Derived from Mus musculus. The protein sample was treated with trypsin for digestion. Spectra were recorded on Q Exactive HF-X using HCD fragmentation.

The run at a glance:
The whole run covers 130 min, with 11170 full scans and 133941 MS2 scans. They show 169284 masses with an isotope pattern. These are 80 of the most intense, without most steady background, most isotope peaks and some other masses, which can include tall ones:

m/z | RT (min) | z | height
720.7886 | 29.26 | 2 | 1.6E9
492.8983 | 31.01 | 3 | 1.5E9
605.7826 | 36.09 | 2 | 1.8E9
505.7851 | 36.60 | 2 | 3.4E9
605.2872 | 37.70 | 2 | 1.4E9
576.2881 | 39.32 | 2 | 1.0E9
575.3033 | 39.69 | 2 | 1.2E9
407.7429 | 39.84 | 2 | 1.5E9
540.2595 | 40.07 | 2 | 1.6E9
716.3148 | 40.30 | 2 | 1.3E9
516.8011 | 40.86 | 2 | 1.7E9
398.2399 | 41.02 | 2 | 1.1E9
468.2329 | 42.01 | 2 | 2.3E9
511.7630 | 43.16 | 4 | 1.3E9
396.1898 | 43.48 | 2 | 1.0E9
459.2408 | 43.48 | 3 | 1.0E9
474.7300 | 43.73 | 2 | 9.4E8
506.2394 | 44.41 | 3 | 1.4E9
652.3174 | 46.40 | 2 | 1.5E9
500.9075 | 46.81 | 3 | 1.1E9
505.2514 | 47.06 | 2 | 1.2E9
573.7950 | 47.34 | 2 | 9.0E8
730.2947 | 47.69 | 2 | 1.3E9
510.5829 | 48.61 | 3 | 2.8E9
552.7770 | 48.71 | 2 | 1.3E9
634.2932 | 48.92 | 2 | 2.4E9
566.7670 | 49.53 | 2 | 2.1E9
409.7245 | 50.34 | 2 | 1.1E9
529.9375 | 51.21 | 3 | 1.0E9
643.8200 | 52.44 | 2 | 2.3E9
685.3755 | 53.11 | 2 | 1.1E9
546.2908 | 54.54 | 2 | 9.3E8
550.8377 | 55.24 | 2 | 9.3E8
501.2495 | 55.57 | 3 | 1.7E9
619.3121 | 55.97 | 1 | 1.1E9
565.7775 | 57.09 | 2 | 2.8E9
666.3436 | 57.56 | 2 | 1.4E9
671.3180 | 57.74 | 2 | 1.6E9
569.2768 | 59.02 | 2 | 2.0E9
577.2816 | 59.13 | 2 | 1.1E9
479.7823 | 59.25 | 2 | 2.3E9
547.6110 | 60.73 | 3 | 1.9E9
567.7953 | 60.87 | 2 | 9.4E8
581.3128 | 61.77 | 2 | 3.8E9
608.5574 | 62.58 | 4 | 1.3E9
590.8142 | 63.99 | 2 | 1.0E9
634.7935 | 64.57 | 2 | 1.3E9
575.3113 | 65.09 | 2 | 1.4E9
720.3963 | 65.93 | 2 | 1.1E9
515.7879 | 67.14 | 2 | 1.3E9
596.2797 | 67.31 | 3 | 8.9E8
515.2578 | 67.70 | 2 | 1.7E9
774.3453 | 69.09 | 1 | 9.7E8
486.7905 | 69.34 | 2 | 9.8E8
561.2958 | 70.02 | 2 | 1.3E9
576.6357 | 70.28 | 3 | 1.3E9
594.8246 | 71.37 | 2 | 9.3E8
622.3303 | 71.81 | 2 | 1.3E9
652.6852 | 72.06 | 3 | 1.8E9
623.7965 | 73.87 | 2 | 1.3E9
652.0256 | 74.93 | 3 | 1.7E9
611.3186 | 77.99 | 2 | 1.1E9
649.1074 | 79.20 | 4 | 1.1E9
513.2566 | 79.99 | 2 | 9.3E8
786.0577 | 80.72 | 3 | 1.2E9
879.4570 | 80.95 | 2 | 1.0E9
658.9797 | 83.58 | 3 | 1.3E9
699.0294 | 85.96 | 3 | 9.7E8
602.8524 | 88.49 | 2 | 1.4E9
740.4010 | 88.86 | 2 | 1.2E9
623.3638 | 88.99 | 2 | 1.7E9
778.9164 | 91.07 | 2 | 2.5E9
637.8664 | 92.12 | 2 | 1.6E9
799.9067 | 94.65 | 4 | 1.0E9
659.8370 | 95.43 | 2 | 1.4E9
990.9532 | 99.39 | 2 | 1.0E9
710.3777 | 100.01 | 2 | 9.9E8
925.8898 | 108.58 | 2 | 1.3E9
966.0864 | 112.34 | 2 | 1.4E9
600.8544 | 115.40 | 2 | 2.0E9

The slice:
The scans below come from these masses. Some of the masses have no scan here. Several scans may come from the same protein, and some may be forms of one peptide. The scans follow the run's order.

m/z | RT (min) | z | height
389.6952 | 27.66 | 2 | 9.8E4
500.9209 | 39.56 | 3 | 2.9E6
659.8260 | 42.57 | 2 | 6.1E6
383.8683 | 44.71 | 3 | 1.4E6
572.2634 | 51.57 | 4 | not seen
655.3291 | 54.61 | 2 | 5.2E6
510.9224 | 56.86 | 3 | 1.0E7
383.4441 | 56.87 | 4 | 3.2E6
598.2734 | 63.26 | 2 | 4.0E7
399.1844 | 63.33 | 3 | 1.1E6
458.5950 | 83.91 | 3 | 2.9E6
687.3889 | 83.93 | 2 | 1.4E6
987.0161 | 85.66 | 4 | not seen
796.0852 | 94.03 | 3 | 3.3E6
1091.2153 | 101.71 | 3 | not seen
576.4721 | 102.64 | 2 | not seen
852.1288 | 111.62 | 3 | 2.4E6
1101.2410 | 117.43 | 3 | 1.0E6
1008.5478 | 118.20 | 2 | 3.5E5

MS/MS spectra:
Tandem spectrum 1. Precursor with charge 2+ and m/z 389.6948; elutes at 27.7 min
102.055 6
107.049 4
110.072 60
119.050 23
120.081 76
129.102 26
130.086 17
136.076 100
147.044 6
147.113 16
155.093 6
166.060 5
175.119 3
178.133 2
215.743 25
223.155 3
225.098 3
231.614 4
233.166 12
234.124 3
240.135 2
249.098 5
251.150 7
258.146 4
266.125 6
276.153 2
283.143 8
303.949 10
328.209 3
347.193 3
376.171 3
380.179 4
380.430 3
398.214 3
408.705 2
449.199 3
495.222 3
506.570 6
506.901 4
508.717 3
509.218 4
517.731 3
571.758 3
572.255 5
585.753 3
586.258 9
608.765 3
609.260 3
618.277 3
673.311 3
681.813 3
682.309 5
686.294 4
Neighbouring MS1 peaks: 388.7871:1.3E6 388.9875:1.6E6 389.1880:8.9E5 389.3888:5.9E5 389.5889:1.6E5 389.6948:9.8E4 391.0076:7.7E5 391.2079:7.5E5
Fragment ions: no ion series assigned
Leading candidate: none found

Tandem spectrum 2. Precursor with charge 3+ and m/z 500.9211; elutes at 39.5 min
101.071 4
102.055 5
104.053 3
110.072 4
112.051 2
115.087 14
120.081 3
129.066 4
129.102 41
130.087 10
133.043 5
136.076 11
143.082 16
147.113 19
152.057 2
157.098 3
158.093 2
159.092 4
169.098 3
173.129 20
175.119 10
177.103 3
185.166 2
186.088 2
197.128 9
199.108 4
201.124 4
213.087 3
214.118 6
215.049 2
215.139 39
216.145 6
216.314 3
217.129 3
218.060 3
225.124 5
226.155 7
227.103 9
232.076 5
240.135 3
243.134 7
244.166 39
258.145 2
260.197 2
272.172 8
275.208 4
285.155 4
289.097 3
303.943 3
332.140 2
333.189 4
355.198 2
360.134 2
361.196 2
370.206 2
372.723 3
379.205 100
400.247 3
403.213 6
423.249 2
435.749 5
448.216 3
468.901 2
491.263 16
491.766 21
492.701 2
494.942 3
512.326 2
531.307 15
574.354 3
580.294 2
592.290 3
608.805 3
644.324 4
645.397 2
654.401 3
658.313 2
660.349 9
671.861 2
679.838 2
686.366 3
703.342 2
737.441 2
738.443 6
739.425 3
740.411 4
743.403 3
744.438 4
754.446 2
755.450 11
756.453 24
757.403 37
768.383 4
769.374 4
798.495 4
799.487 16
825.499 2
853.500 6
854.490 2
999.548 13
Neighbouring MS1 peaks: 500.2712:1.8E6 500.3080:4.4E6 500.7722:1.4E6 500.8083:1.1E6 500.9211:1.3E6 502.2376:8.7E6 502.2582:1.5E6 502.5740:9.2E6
Fragment ions: no ion series assigned
Leading candidate: unidentified

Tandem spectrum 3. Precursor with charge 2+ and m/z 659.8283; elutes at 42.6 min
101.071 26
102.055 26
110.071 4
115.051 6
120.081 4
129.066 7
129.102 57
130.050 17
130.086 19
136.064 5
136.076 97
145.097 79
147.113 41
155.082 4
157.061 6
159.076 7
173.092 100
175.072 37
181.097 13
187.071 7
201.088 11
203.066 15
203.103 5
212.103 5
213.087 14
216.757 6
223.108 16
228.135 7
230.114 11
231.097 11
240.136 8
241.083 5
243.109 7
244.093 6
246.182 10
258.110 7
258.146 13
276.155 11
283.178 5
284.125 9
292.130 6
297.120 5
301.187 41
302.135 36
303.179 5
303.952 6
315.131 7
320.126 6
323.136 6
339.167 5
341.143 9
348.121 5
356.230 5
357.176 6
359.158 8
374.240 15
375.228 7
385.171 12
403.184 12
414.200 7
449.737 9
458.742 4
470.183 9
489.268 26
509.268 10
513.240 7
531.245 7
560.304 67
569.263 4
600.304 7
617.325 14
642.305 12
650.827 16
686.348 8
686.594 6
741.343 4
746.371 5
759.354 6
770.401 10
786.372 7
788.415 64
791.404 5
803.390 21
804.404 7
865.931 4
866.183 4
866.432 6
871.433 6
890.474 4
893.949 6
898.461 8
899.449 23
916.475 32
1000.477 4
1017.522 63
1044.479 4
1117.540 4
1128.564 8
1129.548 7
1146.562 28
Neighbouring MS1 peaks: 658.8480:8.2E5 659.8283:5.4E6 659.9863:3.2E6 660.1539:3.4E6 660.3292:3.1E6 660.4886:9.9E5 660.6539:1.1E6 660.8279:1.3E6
Fragment ions: b2 173.092 | a2 145.097 | y5 560.304 | y7 788.415 | y9 1017.522 | y1-H2O 129.102 | y1 147.113 | b3 302.135 | y8 916.475 | y10 1146.562 | imm(Q) 101.071 | y4 489.268 | imm(E) 102.055 | y8-NH3 899.449 | y1-NH3 130.086 | precursor-H2O++ 650.827 | y3 374.240 | internal ET-H2O 213.087 | b4 403.184 | b4-H2O 385.171 | internal TQ 230.114 | internal AE 201.088 | internal ET 231.097 | y2 246.182 | y7-H2O 770.401 | y9++ 509.268 | y8-H2O++ 449.737 | internal ETQ-H2O 341.143 | b3-H2O 284.125 | y8-H2O 898.461 | internal ETQ 359.158 | y10-H2O 1128.564 | internal AD 187.071 | internal AD-CO 159.076 | internal QV 228.135 | internal ADQ 315.131 | internal VADQ 414.200 | y10-NH3 1129.548 | y11-H2O++ 600.304 | internal QE 258.110 | b5 531.245 | internal DQ 244.093 | b7 759.354 | internal QEV 357.176 | internal TQ-H2O 212.103 | y3-H2O 356.230 | internal QEV-H2O 339.167 | internal ET-CO 203.103 | b7-H2O 741.343 | b2-H2O 155.082 | y8++ 458.742
Leading candidate: TAETQEVADQVK (firm)
Protein: Cystatin-B (Cstb, Q62426)

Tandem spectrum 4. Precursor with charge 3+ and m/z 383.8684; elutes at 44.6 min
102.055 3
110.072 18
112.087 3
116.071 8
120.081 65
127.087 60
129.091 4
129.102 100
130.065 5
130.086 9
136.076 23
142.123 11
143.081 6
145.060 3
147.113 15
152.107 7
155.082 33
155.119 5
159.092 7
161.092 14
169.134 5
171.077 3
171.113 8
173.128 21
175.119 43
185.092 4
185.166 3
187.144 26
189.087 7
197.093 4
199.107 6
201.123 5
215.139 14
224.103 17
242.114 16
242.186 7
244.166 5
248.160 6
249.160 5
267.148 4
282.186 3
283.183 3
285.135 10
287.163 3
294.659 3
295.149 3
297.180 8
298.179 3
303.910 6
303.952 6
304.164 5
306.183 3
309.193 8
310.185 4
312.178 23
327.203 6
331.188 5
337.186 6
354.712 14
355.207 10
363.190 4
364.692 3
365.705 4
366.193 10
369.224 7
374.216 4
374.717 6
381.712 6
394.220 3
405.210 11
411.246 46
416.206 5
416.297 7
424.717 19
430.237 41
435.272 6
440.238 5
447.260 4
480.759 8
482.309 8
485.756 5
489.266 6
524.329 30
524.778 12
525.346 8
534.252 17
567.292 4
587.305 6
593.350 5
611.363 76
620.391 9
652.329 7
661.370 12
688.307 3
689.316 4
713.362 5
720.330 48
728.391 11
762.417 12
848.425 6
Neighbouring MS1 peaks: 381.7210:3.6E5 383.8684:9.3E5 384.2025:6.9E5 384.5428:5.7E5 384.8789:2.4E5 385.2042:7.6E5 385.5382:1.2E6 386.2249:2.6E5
Fragment ions: y5 720.330 | y1 175.119 | y6++ 424.717 | y4 534.252 | a2 161.092 | y8++ 524.778 | y3 405.210 | b2 189.087 | imm(W) 159.092 | y6 848.425 | y2 304.164 | y6-NH3++ 416.206 | b2-H2O 171.077 | imm(E) 102.055 | imm(R-NH3) 112.087
Leading candidate: TSLKWETER (firm)
Protein: Vacuolar-sorting protein SNF8 (Snf8, Q9CZ28)

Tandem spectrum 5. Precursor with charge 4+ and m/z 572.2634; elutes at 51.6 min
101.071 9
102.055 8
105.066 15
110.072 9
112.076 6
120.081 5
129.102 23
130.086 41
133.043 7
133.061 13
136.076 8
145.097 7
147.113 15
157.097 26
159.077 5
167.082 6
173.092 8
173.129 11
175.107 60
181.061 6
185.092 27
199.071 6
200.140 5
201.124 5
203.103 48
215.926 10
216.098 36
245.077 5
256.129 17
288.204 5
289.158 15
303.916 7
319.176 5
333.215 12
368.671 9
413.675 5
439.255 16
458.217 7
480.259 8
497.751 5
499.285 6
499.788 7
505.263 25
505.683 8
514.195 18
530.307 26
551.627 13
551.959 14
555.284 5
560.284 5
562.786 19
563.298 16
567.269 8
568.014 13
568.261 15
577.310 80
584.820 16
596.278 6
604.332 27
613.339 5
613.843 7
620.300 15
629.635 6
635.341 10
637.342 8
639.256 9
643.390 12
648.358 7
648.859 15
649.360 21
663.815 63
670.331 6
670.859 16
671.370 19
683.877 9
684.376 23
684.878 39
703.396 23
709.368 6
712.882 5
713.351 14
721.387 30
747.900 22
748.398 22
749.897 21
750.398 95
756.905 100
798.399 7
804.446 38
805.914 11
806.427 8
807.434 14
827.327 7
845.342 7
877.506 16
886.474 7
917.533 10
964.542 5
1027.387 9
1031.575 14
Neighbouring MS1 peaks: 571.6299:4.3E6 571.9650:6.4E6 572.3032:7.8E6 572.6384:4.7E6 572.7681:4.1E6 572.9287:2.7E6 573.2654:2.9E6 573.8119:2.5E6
Fragment ions: y12++ 663.815 | y5 530.307 | y10++ 562.786 | y8++ 439.255 | y8 877.506 | y11++ 620.300 | y13++ 713.351 | y6 643.390 | imm(H) 110.072 | imm(Q) 101.071 | imm(E) 102.055 | imm(C(cam)) 133.043 | y9 964.542
Leading candidate: [Gln->pyro-Glu]-QM[Oxidation]EKDETVSDC[Carbamidomethyl]SPHIANIGR (good)
Protein: F-actin-capping protein subunit beta (Capzb, P47757)

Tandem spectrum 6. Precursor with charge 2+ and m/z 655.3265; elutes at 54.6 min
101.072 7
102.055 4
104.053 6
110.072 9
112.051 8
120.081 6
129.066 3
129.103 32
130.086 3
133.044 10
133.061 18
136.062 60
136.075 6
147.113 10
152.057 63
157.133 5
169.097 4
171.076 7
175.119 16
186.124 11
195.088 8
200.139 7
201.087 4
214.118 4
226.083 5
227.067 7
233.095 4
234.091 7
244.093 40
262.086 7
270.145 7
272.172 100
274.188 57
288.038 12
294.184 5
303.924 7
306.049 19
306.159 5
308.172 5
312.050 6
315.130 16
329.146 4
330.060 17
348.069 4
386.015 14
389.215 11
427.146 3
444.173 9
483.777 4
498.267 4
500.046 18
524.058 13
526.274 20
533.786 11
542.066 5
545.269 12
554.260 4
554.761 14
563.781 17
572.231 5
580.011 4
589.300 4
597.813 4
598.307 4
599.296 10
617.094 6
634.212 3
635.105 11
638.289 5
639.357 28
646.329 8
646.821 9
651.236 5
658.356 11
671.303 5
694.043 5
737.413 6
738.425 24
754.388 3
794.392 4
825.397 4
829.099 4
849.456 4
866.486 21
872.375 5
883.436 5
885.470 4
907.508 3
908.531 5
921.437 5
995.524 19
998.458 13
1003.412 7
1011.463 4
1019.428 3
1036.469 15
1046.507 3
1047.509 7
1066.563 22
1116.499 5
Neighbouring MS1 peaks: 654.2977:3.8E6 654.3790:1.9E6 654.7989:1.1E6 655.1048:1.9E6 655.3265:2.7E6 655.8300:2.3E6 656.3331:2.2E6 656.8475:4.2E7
Fragment ions: y2 274.188 | b2 244.093 | y5 639.357 | y6 738.425 | y9 1066.563 | y7 866.486 | y4 526.274 | y8 995.524 | y1 175.119 | b3 315.130 | b9 1036.469 | y9++ 533.786 | y3 389.215 | b4 444.173 | imm(H) 110.072 | precursor-NH3++ 646.821 | precursor-H2O++ 646.329 | b2-NH3 227.067 | imm(Q) 101.072 | b6 671.303 | b2-H2O 226.083 | b5 572.231 | b8 921.437 | y10-NH3++ 589.300 | y10++ 597.813 | imm(E) 102.055 | internal QAE 329.146 | y7-NH3 849.456 | y8++ 498.267 | b4-NH3 427.146
Leading candidate: DQAEQVLHDVR (firm)
Protein: Trifunctional purine biosynthetic protein adenosine-3 (Gart, Q64737)

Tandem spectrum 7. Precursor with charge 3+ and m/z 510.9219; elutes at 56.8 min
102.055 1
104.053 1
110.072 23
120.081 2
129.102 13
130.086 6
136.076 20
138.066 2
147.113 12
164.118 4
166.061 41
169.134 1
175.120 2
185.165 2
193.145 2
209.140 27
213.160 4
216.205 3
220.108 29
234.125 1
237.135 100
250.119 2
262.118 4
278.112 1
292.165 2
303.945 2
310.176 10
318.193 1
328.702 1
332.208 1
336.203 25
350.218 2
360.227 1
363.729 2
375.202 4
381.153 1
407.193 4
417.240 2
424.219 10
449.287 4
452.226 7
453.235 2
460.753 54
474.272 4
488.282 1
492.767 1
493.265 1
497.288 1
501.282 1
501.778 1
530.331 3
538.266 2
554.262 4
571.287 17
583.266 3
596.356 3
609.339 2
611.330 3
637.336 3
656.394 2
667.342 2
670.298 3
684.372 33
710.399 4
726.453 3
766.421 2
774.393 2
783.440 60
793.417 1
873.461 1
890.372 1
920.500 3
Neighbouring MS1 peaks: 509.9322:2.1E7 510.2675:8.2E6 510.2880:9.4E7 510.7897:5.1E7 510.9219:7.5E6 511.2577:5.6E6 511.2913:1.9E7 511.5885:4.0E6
Fragment ions: imm(H) 110.072 | imm(Y) 136.076 | y4 452.226 | y6 670.298 | y5 583.266 | y1 175.120 | imm(M) 104.053
Leading candidate: KIHVYGYSMGYGR (good)
Protein: 14 kDa phosphohistidine phosphatase (Phpt1, Q9DAK9)
Likely interfering peptide: VHVIFNYK/2 at m/z 510.29, with y1 147.113 | b2 237.135 | y2 310.176 | b3 336.203 | y3 424.219 | b4 449.287 | y4 571.287 | b5 596.356 | y5 684.372 | b6 710.399 | y6 783.440 | b7 873.461 | y7 920.500

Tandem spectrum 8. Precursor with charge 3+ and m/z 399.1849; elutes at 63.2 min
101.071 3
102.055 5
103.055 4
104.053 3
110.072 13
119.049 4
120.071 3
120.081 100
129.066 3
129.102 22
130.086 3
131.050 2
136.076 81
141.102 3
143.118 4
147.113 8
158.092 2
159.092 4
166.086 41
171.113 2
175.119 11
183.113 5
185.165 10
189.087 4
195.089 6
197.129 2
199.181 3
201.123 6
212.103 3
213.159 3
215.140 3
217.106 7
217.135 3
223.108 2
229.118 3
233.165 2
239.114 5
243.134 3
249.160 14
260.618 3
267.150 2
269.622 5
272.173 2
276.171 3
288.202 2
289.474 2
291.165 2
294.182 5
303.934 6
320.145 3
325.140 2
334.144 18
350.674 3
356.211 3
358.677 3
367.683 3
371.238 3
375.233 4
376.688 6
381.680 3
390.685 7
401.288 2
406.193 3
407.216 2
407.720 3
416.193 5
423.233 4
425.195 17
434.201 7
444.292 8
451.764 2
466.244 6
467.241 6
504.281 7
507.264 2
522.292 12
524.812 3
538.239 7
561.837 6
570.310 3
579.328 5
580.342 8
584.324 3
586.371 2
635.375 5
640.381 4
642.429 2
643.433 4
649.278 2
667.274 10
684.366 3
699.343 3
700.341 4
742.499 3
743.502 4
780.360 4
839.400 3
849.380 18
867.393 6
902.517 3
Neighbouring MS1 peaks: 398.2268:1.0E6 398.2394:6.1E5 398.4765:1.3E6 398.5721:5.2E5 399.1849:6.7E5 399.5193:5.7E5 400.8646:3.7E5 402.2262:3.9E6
Fragment ions: imm(F) 120.081 | imm(Y) 136.076 | y1 166.086 | b7-H2O 849.380 | b5++ 334.144 | b7-H2O++ 425.195 | imm(H) 110.072 | b5 667.274 | b6++ 390.685 | b7++ 434.201 | b4 538.239 | internal LS 201.123 | b7 867.393 | a1 102.055 | b4++ 269.622 | internal LS-H2O 183.113 | b6 780.360 | b6-H2O++ 381.680 | b4-H2O++ 260.618 | internal EL-CO 215.140 | a7 839.400 | internal EL 243.134 | b5-H2O++ 325.140
Leading candidate: ERHDELSYF (firm)
Protein: Cystatin-B (Cstb, Q62426)

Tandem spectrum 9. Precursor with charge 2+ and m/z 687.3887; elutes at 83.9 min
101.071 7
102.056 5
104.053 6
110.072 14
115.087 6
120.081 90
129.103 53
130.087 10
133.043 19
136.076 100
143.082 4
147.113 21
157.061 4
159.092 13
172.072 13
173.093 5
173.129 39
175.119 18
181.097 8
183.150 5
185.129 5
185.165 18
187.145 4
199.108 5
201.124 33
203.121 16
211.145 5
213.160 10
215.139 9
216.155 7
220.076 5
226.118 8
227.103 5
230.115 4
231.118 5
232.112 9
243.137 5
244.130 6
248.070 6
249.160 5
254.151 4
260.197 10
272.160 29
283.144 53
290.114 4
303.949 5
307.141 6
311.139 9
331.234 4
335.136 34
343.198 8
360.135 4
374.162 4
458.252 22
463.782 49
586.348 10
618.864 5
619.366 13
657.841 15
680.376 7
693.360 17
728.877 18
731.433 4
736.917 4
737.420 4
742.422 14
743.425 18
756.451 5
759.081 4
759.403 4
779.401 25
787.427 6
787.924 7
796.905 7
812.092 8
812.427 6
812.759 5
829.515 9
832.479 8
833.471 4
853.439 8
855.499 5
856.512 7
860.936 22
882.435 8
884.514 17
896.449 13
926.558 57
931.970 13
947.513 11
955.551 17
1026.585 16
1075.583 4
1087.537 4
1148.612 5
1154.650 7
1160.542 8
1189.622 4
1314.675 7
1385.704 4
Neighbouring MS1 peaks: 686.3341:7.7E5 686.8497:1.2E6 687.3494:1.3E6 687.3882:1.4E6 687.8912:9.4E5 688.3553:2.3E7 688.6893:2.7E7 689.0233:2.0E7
Fragment ions: imm(Y) 136.076 | y8 926.558 | y8++ 463.782 | b3 335.136 | y1 175.119 | imm(H) 110.072 | b2 172.072 | y5 619.366 | a3 307.141
Leading candidate: GNYLPPLPLPHR (firm)
Protein: Large ribosomal subunit protein bL17m (Mrpl17, Q9D8P4)
Likely interfering peptide: SLAAYTAAC[Carbamidomethyl]QAAGAAVKPWR/3 at m/z 688.36, with b2 201.124 | b3 272.160 | b4 343.198 | y3 458.252 | y4 586.348 | y6 756.451 | y8 884.514 | y9 955.551 | y10 1026.585 | y11 1154.650 | y12 1314.675

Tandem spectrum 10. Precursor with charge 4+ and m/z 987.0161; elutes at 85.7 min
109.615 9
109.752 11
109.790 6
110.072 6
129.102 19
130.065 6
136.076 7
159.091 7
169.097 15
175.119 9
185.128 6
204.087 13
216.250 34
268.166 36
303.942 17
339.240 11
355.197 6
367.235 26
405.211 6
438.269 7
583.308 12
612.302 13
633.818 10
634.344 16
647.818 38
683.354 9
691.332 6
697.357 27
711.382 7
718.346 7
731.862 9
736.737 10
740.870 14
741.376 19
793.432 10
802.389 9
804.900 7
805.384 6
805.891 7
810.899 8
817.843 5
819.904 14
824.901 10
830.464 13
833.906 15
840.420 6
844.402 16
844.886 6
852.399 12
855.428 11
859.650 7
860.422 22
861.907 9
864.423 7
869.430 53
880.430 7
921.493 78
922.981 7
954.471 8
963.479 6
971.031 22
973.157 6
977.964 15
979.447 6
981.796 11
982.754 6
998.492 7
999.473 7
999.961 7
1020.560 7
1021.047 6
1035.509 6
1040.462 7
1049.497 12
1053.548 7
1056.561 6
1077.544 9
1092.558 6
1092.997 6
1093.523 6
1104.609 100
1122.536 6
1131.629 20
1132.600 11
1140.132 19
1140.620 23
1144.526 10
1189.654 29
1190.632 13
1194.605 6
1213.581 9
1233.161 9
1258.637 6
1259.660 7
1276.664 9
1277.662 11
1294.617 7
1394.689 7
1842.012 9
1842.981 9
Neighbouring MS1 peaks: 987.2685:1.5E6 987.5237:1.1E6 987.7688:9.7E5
Fragment ions: y21++ 1104.609 | y17++ 921.493 | b16++ 869.430 | b12++ 647.818 | internal PAV 268.166 | b13++ 697.357 | internal PAVV 367.235 | b16-H2O++ 860.422 | y18++ 971.031 | y10 1131.629 | y22++ 1140.132 | y1-H2O 129.102 | b14++ iso1 741.376 | y5 634.344 | internal AP 169.097 | b15++ 833.906 | b14++ 740.870 | b11++ 612.302 | internal PGSLID 583.308 | b25-NH3++ 1277.662 | y21+++ 736.737 | b15-H2O++ 824.901 | y23++ 1233.161 | y17 1842.012 | b14-H2O++ 731.862 | y24++ 1276.664 | y11 1259.660 | imm(Y) 136.076 | y19++ 1020.560 | imm(W) 159.091 | b12 1294.617 | internal PGSL 355.197 | b21-NH3++ 1092.558 | precursor-NH3++++ 982.754 | imm(H) 110.072
Leading candidate: KINNAHTIGC[Carbamidomethyl]NAVSWAPAVVPGSLIDQPSGQKPNYIK (good)
Protein: Protein SEC13 homolog (Sec13, Q9D1M0)

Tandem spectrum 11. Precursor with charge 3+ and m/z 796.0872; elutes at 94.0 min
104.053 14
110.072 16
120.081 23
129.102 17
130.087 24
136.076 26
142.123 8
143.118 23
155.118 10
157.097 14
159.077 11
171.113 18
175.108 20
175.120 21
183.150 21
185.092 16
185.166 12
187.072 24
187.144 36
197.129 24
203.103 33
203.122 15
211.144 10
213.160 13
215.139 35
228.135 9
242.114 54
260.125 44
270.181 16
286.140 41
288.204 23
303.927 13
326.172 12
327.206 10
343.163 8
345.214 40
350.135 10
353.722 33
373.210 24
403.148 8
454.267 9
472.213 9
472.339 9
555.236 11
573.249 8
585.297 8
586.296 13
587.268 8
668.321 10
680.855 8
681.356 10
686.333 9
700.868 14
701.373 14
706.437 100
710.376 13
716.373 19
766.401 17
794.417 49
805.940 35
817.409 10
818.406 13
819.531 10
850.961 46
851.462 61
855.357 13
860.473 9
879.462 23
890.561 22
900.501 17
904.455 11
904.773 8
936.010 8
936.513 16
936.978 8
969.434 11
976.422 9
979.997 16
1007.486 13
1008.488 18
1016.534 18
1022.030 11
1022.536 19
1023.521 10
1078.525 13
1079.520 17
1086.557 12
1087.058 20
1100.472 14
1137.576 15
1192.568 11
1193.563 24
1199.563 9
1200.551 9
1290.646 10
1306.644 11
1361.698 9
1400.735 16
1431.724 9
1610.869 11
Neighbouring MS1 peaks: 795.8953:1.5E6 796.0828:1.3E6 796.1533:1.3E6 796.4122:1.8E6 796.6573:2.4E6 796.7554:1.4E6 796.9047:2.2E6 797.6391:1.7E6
Fragment ions: y17++ iso1 851.462 | y16++ 794.417 | y17++ 850.961 | internal DAV 286.140 | a2 187.144 | b2 215.139 | b2-H2O 197.129 | y8 879.462 | imm(F) 120.081 | y1 175.120 | y22++ iso1 1087.058 | y14++ 716.373 | y21++ iso1 1022.536 | y9 1016.534 | y18++ 900.501 | imm(H) 110.072 | y19++ iso1 936.513 | internal VIG 270.181 | b3-H2O 326.172 | y22++ 1086.557 | y21++ 1022.030 | b7-H2O 668.321 | y13++ iso1 681.356 | y14 1431.724 | b7 686.333 | internal GVA 228.135 | y19++ 936.010 | internal GDAV 343.163 | b6 587.268 | internal TEGD 403.148 | y13++ 680.855
Leading candidate: ITEGDAVIGVASSGLHSNGFSLVR (good)
Protein: Trifunctional purine biosynthetic protein adenosine-3 (Gart, Q64737)

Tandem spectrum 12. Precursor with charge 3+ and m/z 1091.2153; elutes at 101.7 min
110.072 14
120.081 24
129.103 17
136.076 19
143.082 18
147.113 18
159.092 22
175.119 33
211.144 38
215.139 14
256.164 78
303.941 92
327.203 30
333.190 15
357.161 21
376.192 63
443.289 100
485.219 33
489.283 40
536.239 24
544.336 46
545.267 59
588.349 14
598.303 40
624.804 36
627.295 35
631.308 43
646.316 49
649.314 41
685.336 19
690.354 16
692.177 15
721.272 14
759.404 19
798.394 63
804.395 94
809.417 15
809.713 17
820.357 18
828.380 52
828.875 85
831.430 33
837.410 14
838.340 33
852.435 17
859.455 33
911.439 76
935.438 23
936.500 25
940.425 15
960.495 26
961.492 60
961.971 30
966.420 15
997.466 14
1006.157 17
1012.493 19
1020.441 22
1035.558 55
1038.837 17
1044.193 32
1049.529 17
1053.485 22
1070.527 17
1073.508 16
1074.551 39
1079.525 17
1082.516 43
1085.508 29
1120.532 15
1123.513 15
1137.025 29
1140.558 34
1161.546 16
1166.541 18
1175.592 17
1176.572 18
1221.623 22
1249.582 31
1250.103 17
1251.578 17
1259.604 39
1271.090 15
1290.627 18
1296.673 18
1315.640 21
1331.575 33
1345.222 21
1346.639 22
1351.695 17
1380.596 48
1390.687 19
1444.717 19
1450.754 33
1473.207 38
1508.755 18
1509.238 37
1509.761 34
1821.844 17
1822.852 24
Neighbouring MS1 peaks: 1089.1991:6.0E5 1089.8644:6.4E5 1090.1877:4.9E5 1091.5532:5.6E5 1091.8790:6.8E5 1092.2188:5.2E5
Fragment ions: b3 256.164 | y15++ 911.439 | y13++ 798.394 | y8 1082.516 | y9++ 598.303 | y26++ 1473.207 | y1 175.119 | b15 1450.754 | b4 327.203 | y15 iso1 1822.852 | imm(W) 159.092 | imm(Y) 136.076 | y25++ 1444.717 | y11++ 685.336 | y27++ 1508.755 | b2 143.082 | y27+++ 1006.157 | y15 1821.844 | y6 852.435 | b14 1351.695 | y18-NH3++ 1070.527 | imm(H) 110.072
Leading candidate: AALAGGTTMIIDHVVPEPESSLTEAYEKWR (good)
Protein: Dihydropyrimidinase-related protein 3 (Dpysl3, Q62188)

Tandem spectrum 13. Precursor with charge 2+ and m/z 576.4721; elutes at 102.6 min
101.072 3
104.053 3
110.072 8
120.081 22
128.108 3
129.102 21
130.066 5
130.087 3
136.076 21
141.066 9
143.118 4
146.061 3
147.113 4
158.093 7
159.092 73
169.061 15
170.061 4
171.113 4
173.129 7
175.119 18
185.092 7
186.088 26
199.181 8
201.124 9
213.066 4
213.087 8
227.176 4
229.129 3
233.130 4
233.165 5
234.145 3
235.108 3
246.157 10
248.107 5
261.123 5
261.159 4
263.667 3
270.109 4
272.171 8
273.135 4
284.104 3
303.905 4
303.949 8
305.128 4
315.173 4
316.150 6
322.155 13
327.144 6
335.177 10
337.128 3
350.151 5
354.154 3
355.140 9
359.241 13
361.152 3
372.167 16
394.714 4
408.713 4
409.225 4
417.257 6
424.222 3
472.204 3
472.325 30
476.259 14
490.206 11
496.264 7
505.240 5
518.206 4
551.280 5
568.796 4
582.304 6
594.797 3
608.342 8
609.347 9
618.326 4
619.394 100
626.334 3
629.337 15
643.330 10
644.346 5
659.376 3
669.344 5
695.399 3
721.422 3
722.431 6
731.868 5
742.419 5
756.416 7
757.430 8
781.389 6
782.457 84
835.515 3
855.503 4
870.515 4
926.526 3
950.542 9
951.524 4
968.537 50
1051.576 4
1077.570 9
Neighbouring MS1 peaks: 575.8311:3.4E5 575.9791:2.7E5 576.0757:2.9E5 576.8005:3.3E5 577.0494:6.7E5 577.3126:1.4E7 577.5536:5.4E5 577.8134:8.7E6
Fragment ions: no ion series assigned
Leading candidate: not identified
Seems to contain ions of: ANWYFLLAR/2 at m/z 577.31, with y1 175.119 | b2 186.088 | y2 246.157 | y3 359.241 | b3 372.167 | y4 472.325 | y5 619.394 | y6 782.457 | y7 968.537

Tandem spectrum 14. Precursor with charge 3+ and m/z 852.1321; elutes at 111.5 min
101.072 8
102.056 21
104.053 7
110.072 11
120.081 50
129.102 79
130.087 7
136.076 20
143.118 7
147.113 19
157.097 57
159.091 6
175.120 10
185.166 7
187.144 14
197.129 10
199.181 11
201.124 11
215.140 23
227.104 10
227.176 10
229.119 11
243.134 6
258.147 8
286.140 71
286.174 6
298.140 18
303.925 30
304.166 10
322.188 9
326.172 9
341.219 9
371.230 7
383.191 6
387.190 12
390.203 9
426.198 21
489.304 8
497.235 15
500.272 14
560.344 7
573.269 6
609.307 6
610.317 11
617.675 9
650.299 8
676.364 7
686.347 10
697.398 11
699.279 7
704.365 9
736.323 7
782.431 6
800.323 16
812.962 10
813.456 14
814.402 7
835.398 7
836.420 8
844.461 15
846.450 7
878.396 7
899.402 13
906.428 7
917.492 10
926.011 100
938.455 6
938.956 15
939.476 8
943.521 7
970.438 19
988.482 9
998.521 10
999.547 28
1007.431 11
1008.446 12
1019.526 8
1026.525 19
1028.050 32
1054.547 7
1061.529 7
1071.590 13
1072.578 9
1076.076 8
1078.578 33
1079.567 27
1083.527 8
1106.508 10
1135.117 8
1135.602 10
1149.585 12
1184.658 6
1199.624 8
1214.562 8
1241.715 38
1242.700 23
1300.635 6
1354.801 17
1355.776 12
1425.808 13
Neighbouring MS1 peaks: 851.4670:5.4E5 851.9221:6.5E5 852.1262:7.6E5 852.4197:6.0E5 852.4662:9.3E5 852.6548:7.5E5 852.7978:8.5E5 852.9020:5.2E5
Fragment ions: y18++ 926.011 | a2 129.102 | b3 286.140 | b2 157.097 | imm(F) 120.081 | y12 1241.715 | y21++ 1078.578 | y20++ 1028.050 | y19++ 999.547 | internal IT 215.140 | internal PEAQ 426.198 | imm(E) 102.056 | y1 147.113 | internal PEA 298.140 | y13 1354.801 | internal PEAQA 497.235 | y8 844.461 | internal IT-CO 187.144 | b5 500.272 | y14 1425.808 | y10 1071.590 | internal VE-CO 201.124 | y7 697.398 | internal PEAQAL 610.317 | internal VE 229.119 | imm(H) 110.072 | internal PE 227.104 | y16++ 812.962 | b7-H2O 686.347 | internal IT-H2O 197.129 | y18-NH3++ 917.492 | b7 704.365 | internal LQV 341.219 | imm(Q) 101.072 | a3 258.147 | y22++ 1135.117 | y20-NH3++ 1019.526 | y23++ 1199.624 | y5 489.304 | y6 560.344 | y10-NH3 1054.547 | y9 943.521 | y1-NH3 130.087 | a7 676.364 | precursor-NH3+++ 846.450 | internal EI 243.134 | internal TAL 286.174 | y11 1184.658
Leading candidate: GVEITGFPEAQALGLQVFHAGTALK (firm)
Protein: Trifunctional purine biosynthetic protein adenosine-3 (Gart, Q64737)

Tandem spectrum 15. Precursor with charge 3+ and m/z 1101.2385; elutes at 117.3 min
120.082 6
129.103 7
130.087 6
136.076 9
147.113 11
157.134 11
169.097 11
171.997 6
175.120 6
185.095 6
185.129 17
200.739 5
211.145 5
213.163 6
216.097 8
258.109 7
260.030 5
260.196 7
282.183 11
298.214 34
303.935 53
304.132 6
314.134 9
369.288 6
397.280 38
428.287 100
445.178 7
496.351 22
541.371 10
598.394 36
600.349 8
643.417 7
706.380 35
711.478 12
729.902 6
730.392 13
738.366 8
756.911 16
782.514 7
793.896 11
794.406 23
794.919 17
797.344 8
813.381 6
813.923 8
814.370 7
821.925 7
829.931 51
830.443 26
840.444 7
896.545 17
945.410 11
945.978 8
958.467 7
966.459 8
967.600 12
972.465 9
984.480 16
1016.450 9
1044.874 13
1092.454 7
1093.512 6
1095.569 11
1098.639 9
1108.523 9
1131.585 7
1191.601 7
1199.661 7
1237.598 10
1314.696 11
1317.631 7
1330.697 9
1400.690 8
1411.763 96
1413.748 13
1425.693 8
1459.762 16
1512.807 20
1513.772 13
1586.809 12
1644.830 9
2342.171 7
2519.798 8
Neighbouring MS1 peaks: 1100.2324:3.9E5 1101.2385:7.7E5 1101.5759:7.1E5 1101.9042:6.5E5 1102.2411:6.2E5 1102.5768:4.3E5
Fragment ions: y4 428.287 | y14 1411.763 | b15++ 829.931 | b4 397.280 | y6 598.394 | y14++ 706.380 | b3 298.214 | b14++ 794.406 | b5 496.351 | y15 1512.807 | b2 185.129 | y9 896.545 | y15++ 756.911 | b13 1459.762 | b13++ 730.392 | y10 967.600 | y7 711.478 | y1 147.113 | y13 1314.696 | a2 157.134 | internal PA 169.097 | precursor-NH3+++ 1095.569 | internal LPA 282.183 | y23++ 1237.598 | y5 541.371 | b12 1330.697 | y11 1098.639 | internal PSE 314.134 | b11++ 600.349 | b17++ 945.978 | y16-NH3++ 813.923 | y1-H2O 129.103 | b11 1199.661 | y2 260.196 | internal PSEM 445.178 | y8 782.514 | b6 643.417 | internal EQ 258.109 | y1-NH3 130.087 | a4 369.288 | internal AMT 304.132 | imm(F) 120.082 | internal LP 211.145
Leading candidate: AILVVFANKQDMEQAMTPSEMANALGLPALK (firm)
Protein: ADP-ribosylation factor-like protein 1 (Arl1, P61211)

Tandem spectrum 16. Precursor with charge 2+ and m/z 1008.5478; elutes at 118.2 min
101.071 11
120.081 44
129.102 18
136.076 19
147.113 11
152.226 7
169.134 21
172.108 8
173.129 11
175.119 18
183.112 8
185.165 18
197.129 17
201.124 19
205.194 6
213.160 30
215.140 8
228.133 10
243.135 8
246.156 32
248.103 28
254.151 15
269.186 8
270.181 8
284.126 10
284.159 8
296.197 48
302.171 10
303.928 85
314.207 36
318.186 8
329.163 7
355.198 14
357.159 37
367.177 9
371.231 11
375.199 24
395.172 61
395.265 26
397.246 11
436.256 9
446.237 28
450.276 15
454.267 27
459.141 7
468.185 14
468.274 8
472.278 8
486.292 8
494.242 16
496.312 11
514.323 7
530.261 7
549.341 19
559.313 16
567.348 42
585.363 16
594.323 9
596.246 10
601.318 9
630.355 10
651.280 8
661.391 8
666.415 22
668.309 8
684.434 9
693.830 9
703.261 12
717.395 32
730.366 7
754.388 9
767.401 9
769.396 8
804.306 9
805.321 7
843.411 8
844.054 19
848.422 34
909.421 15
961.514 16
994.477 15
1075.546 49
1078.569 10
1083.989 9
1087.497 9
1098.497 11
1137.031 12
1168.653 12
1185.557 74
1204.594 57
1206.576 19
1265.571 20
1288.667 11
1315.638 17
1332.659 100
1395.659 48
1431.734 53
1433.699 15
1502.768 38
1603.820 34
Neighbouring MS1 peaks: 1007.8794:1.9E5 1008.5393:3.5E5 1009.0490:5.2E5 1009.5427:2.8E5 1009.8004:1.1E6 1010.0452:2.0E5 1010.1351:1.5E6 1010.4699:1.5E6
Fragment ions: y12 1332.659 | y11 1204.594 | y13 1431.734 | y10 1075.546 | b3-H2O 296.197 | b6-H2O 567.348 | y14 1502.768 | b3 314.207 | y8 848.422 | y15 1603.820 | y7 717.395 | y2 246.156 | b2 213.160 | y4 446.237 | b4-H2O 395.265 | y3 375.199 | b7-H2O 666.415 | internal TV 201.124 | y1 175.119 | a2 185.165 | y12-NH3 1315.638 | internal LT-H2O 197.129 | y5 559.313 | y9 961.514 | b6 585.363 | b11 1168.653 | internal TV-CO 173.129 | imm(Q) 101.071 | internal VTAV 371.231 | b5-H2O 496.312 | internal VQ 228.133 | y6 630.355 | internal TVT 302.171 | b7 684.434 | internal TVT-H2O 284.159 | internal LT 215.140 | internal TV-H2O 183.112 | b5 514.323
Leading candidate: VLTVTAVQENLMSALAEAR (firm)
Protein: Trifunctional purine biosynthetic protein adenosine-3 (Gart, Q64737)

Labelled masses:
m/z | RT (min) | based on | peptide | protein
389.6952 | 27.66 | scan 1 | not assigned | -
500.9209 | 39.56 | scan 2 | not assigned | -
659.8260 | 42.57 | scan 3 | TAETQEVADQVK | Cstb
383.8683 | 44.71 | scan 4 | TSLKWETER | Snf8
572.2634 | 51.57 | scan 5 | [Gln->pyro-Glu]-QM[Oxidation]EKDETVSDC[Carbamidomethyl]SPHIANIGR | Capzb
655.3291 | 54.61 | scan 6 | DQAEQVLHDVR | Gart
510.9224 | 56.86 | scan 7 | KIHVYGYSMGYGR | Phpt1
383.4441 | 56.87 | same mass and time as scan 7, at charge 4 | KIHVYGYSMGYGR | Phpt1
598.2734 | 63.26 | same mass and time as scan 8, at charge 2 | ERHDELSYF | Cstb
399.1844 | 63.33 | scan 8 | ERHDELSYF | Cstb
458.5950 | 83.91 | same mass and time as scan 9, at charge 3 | GNYLPPLPLPHR | Mrpl17
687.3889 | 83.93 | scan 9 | GNYLPPLPLPHR | Mrpl17
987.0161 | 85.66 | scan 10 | KINNAHTIGC[Carbamidomethyl]NAVSWAPAVVPGSLIDQPSGQKPNYIK | Sec13
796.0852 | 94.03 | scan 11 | ITEGDAVIGVASSGLHSNGFSLVR | Gart
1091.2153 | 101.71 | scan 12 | AALAGGTTMIIDHVVPEPESSLTEAYEKWR | Dpysl3
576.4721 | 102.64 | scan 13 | not assigned | -
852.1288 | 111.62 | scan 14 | GVEITGFPEAQALGLQVFHAGTALK | Gart
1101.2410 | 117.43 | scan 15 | AILVVFANKQDMEQAMTPSEMANALGLPALK | Arl1
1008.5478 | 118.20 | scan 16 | VLTVTAVQENLMSALAEAR | Gart

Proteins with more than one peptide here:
- Scans 3 and 8: 2 peptides of Cystatin-B (Cstb, Q62426). These scans cover residues 13-24 and 90-98 of its 98 residues.
- Scans 6, 11, 14 and 16: 4 peptides of Trifunctional purine biosynthetic protein adenosine-3 (Gart, Q64737). These scans cover residues 351-375, 386-404, 605-628 and 744-754 of its 1010 residues.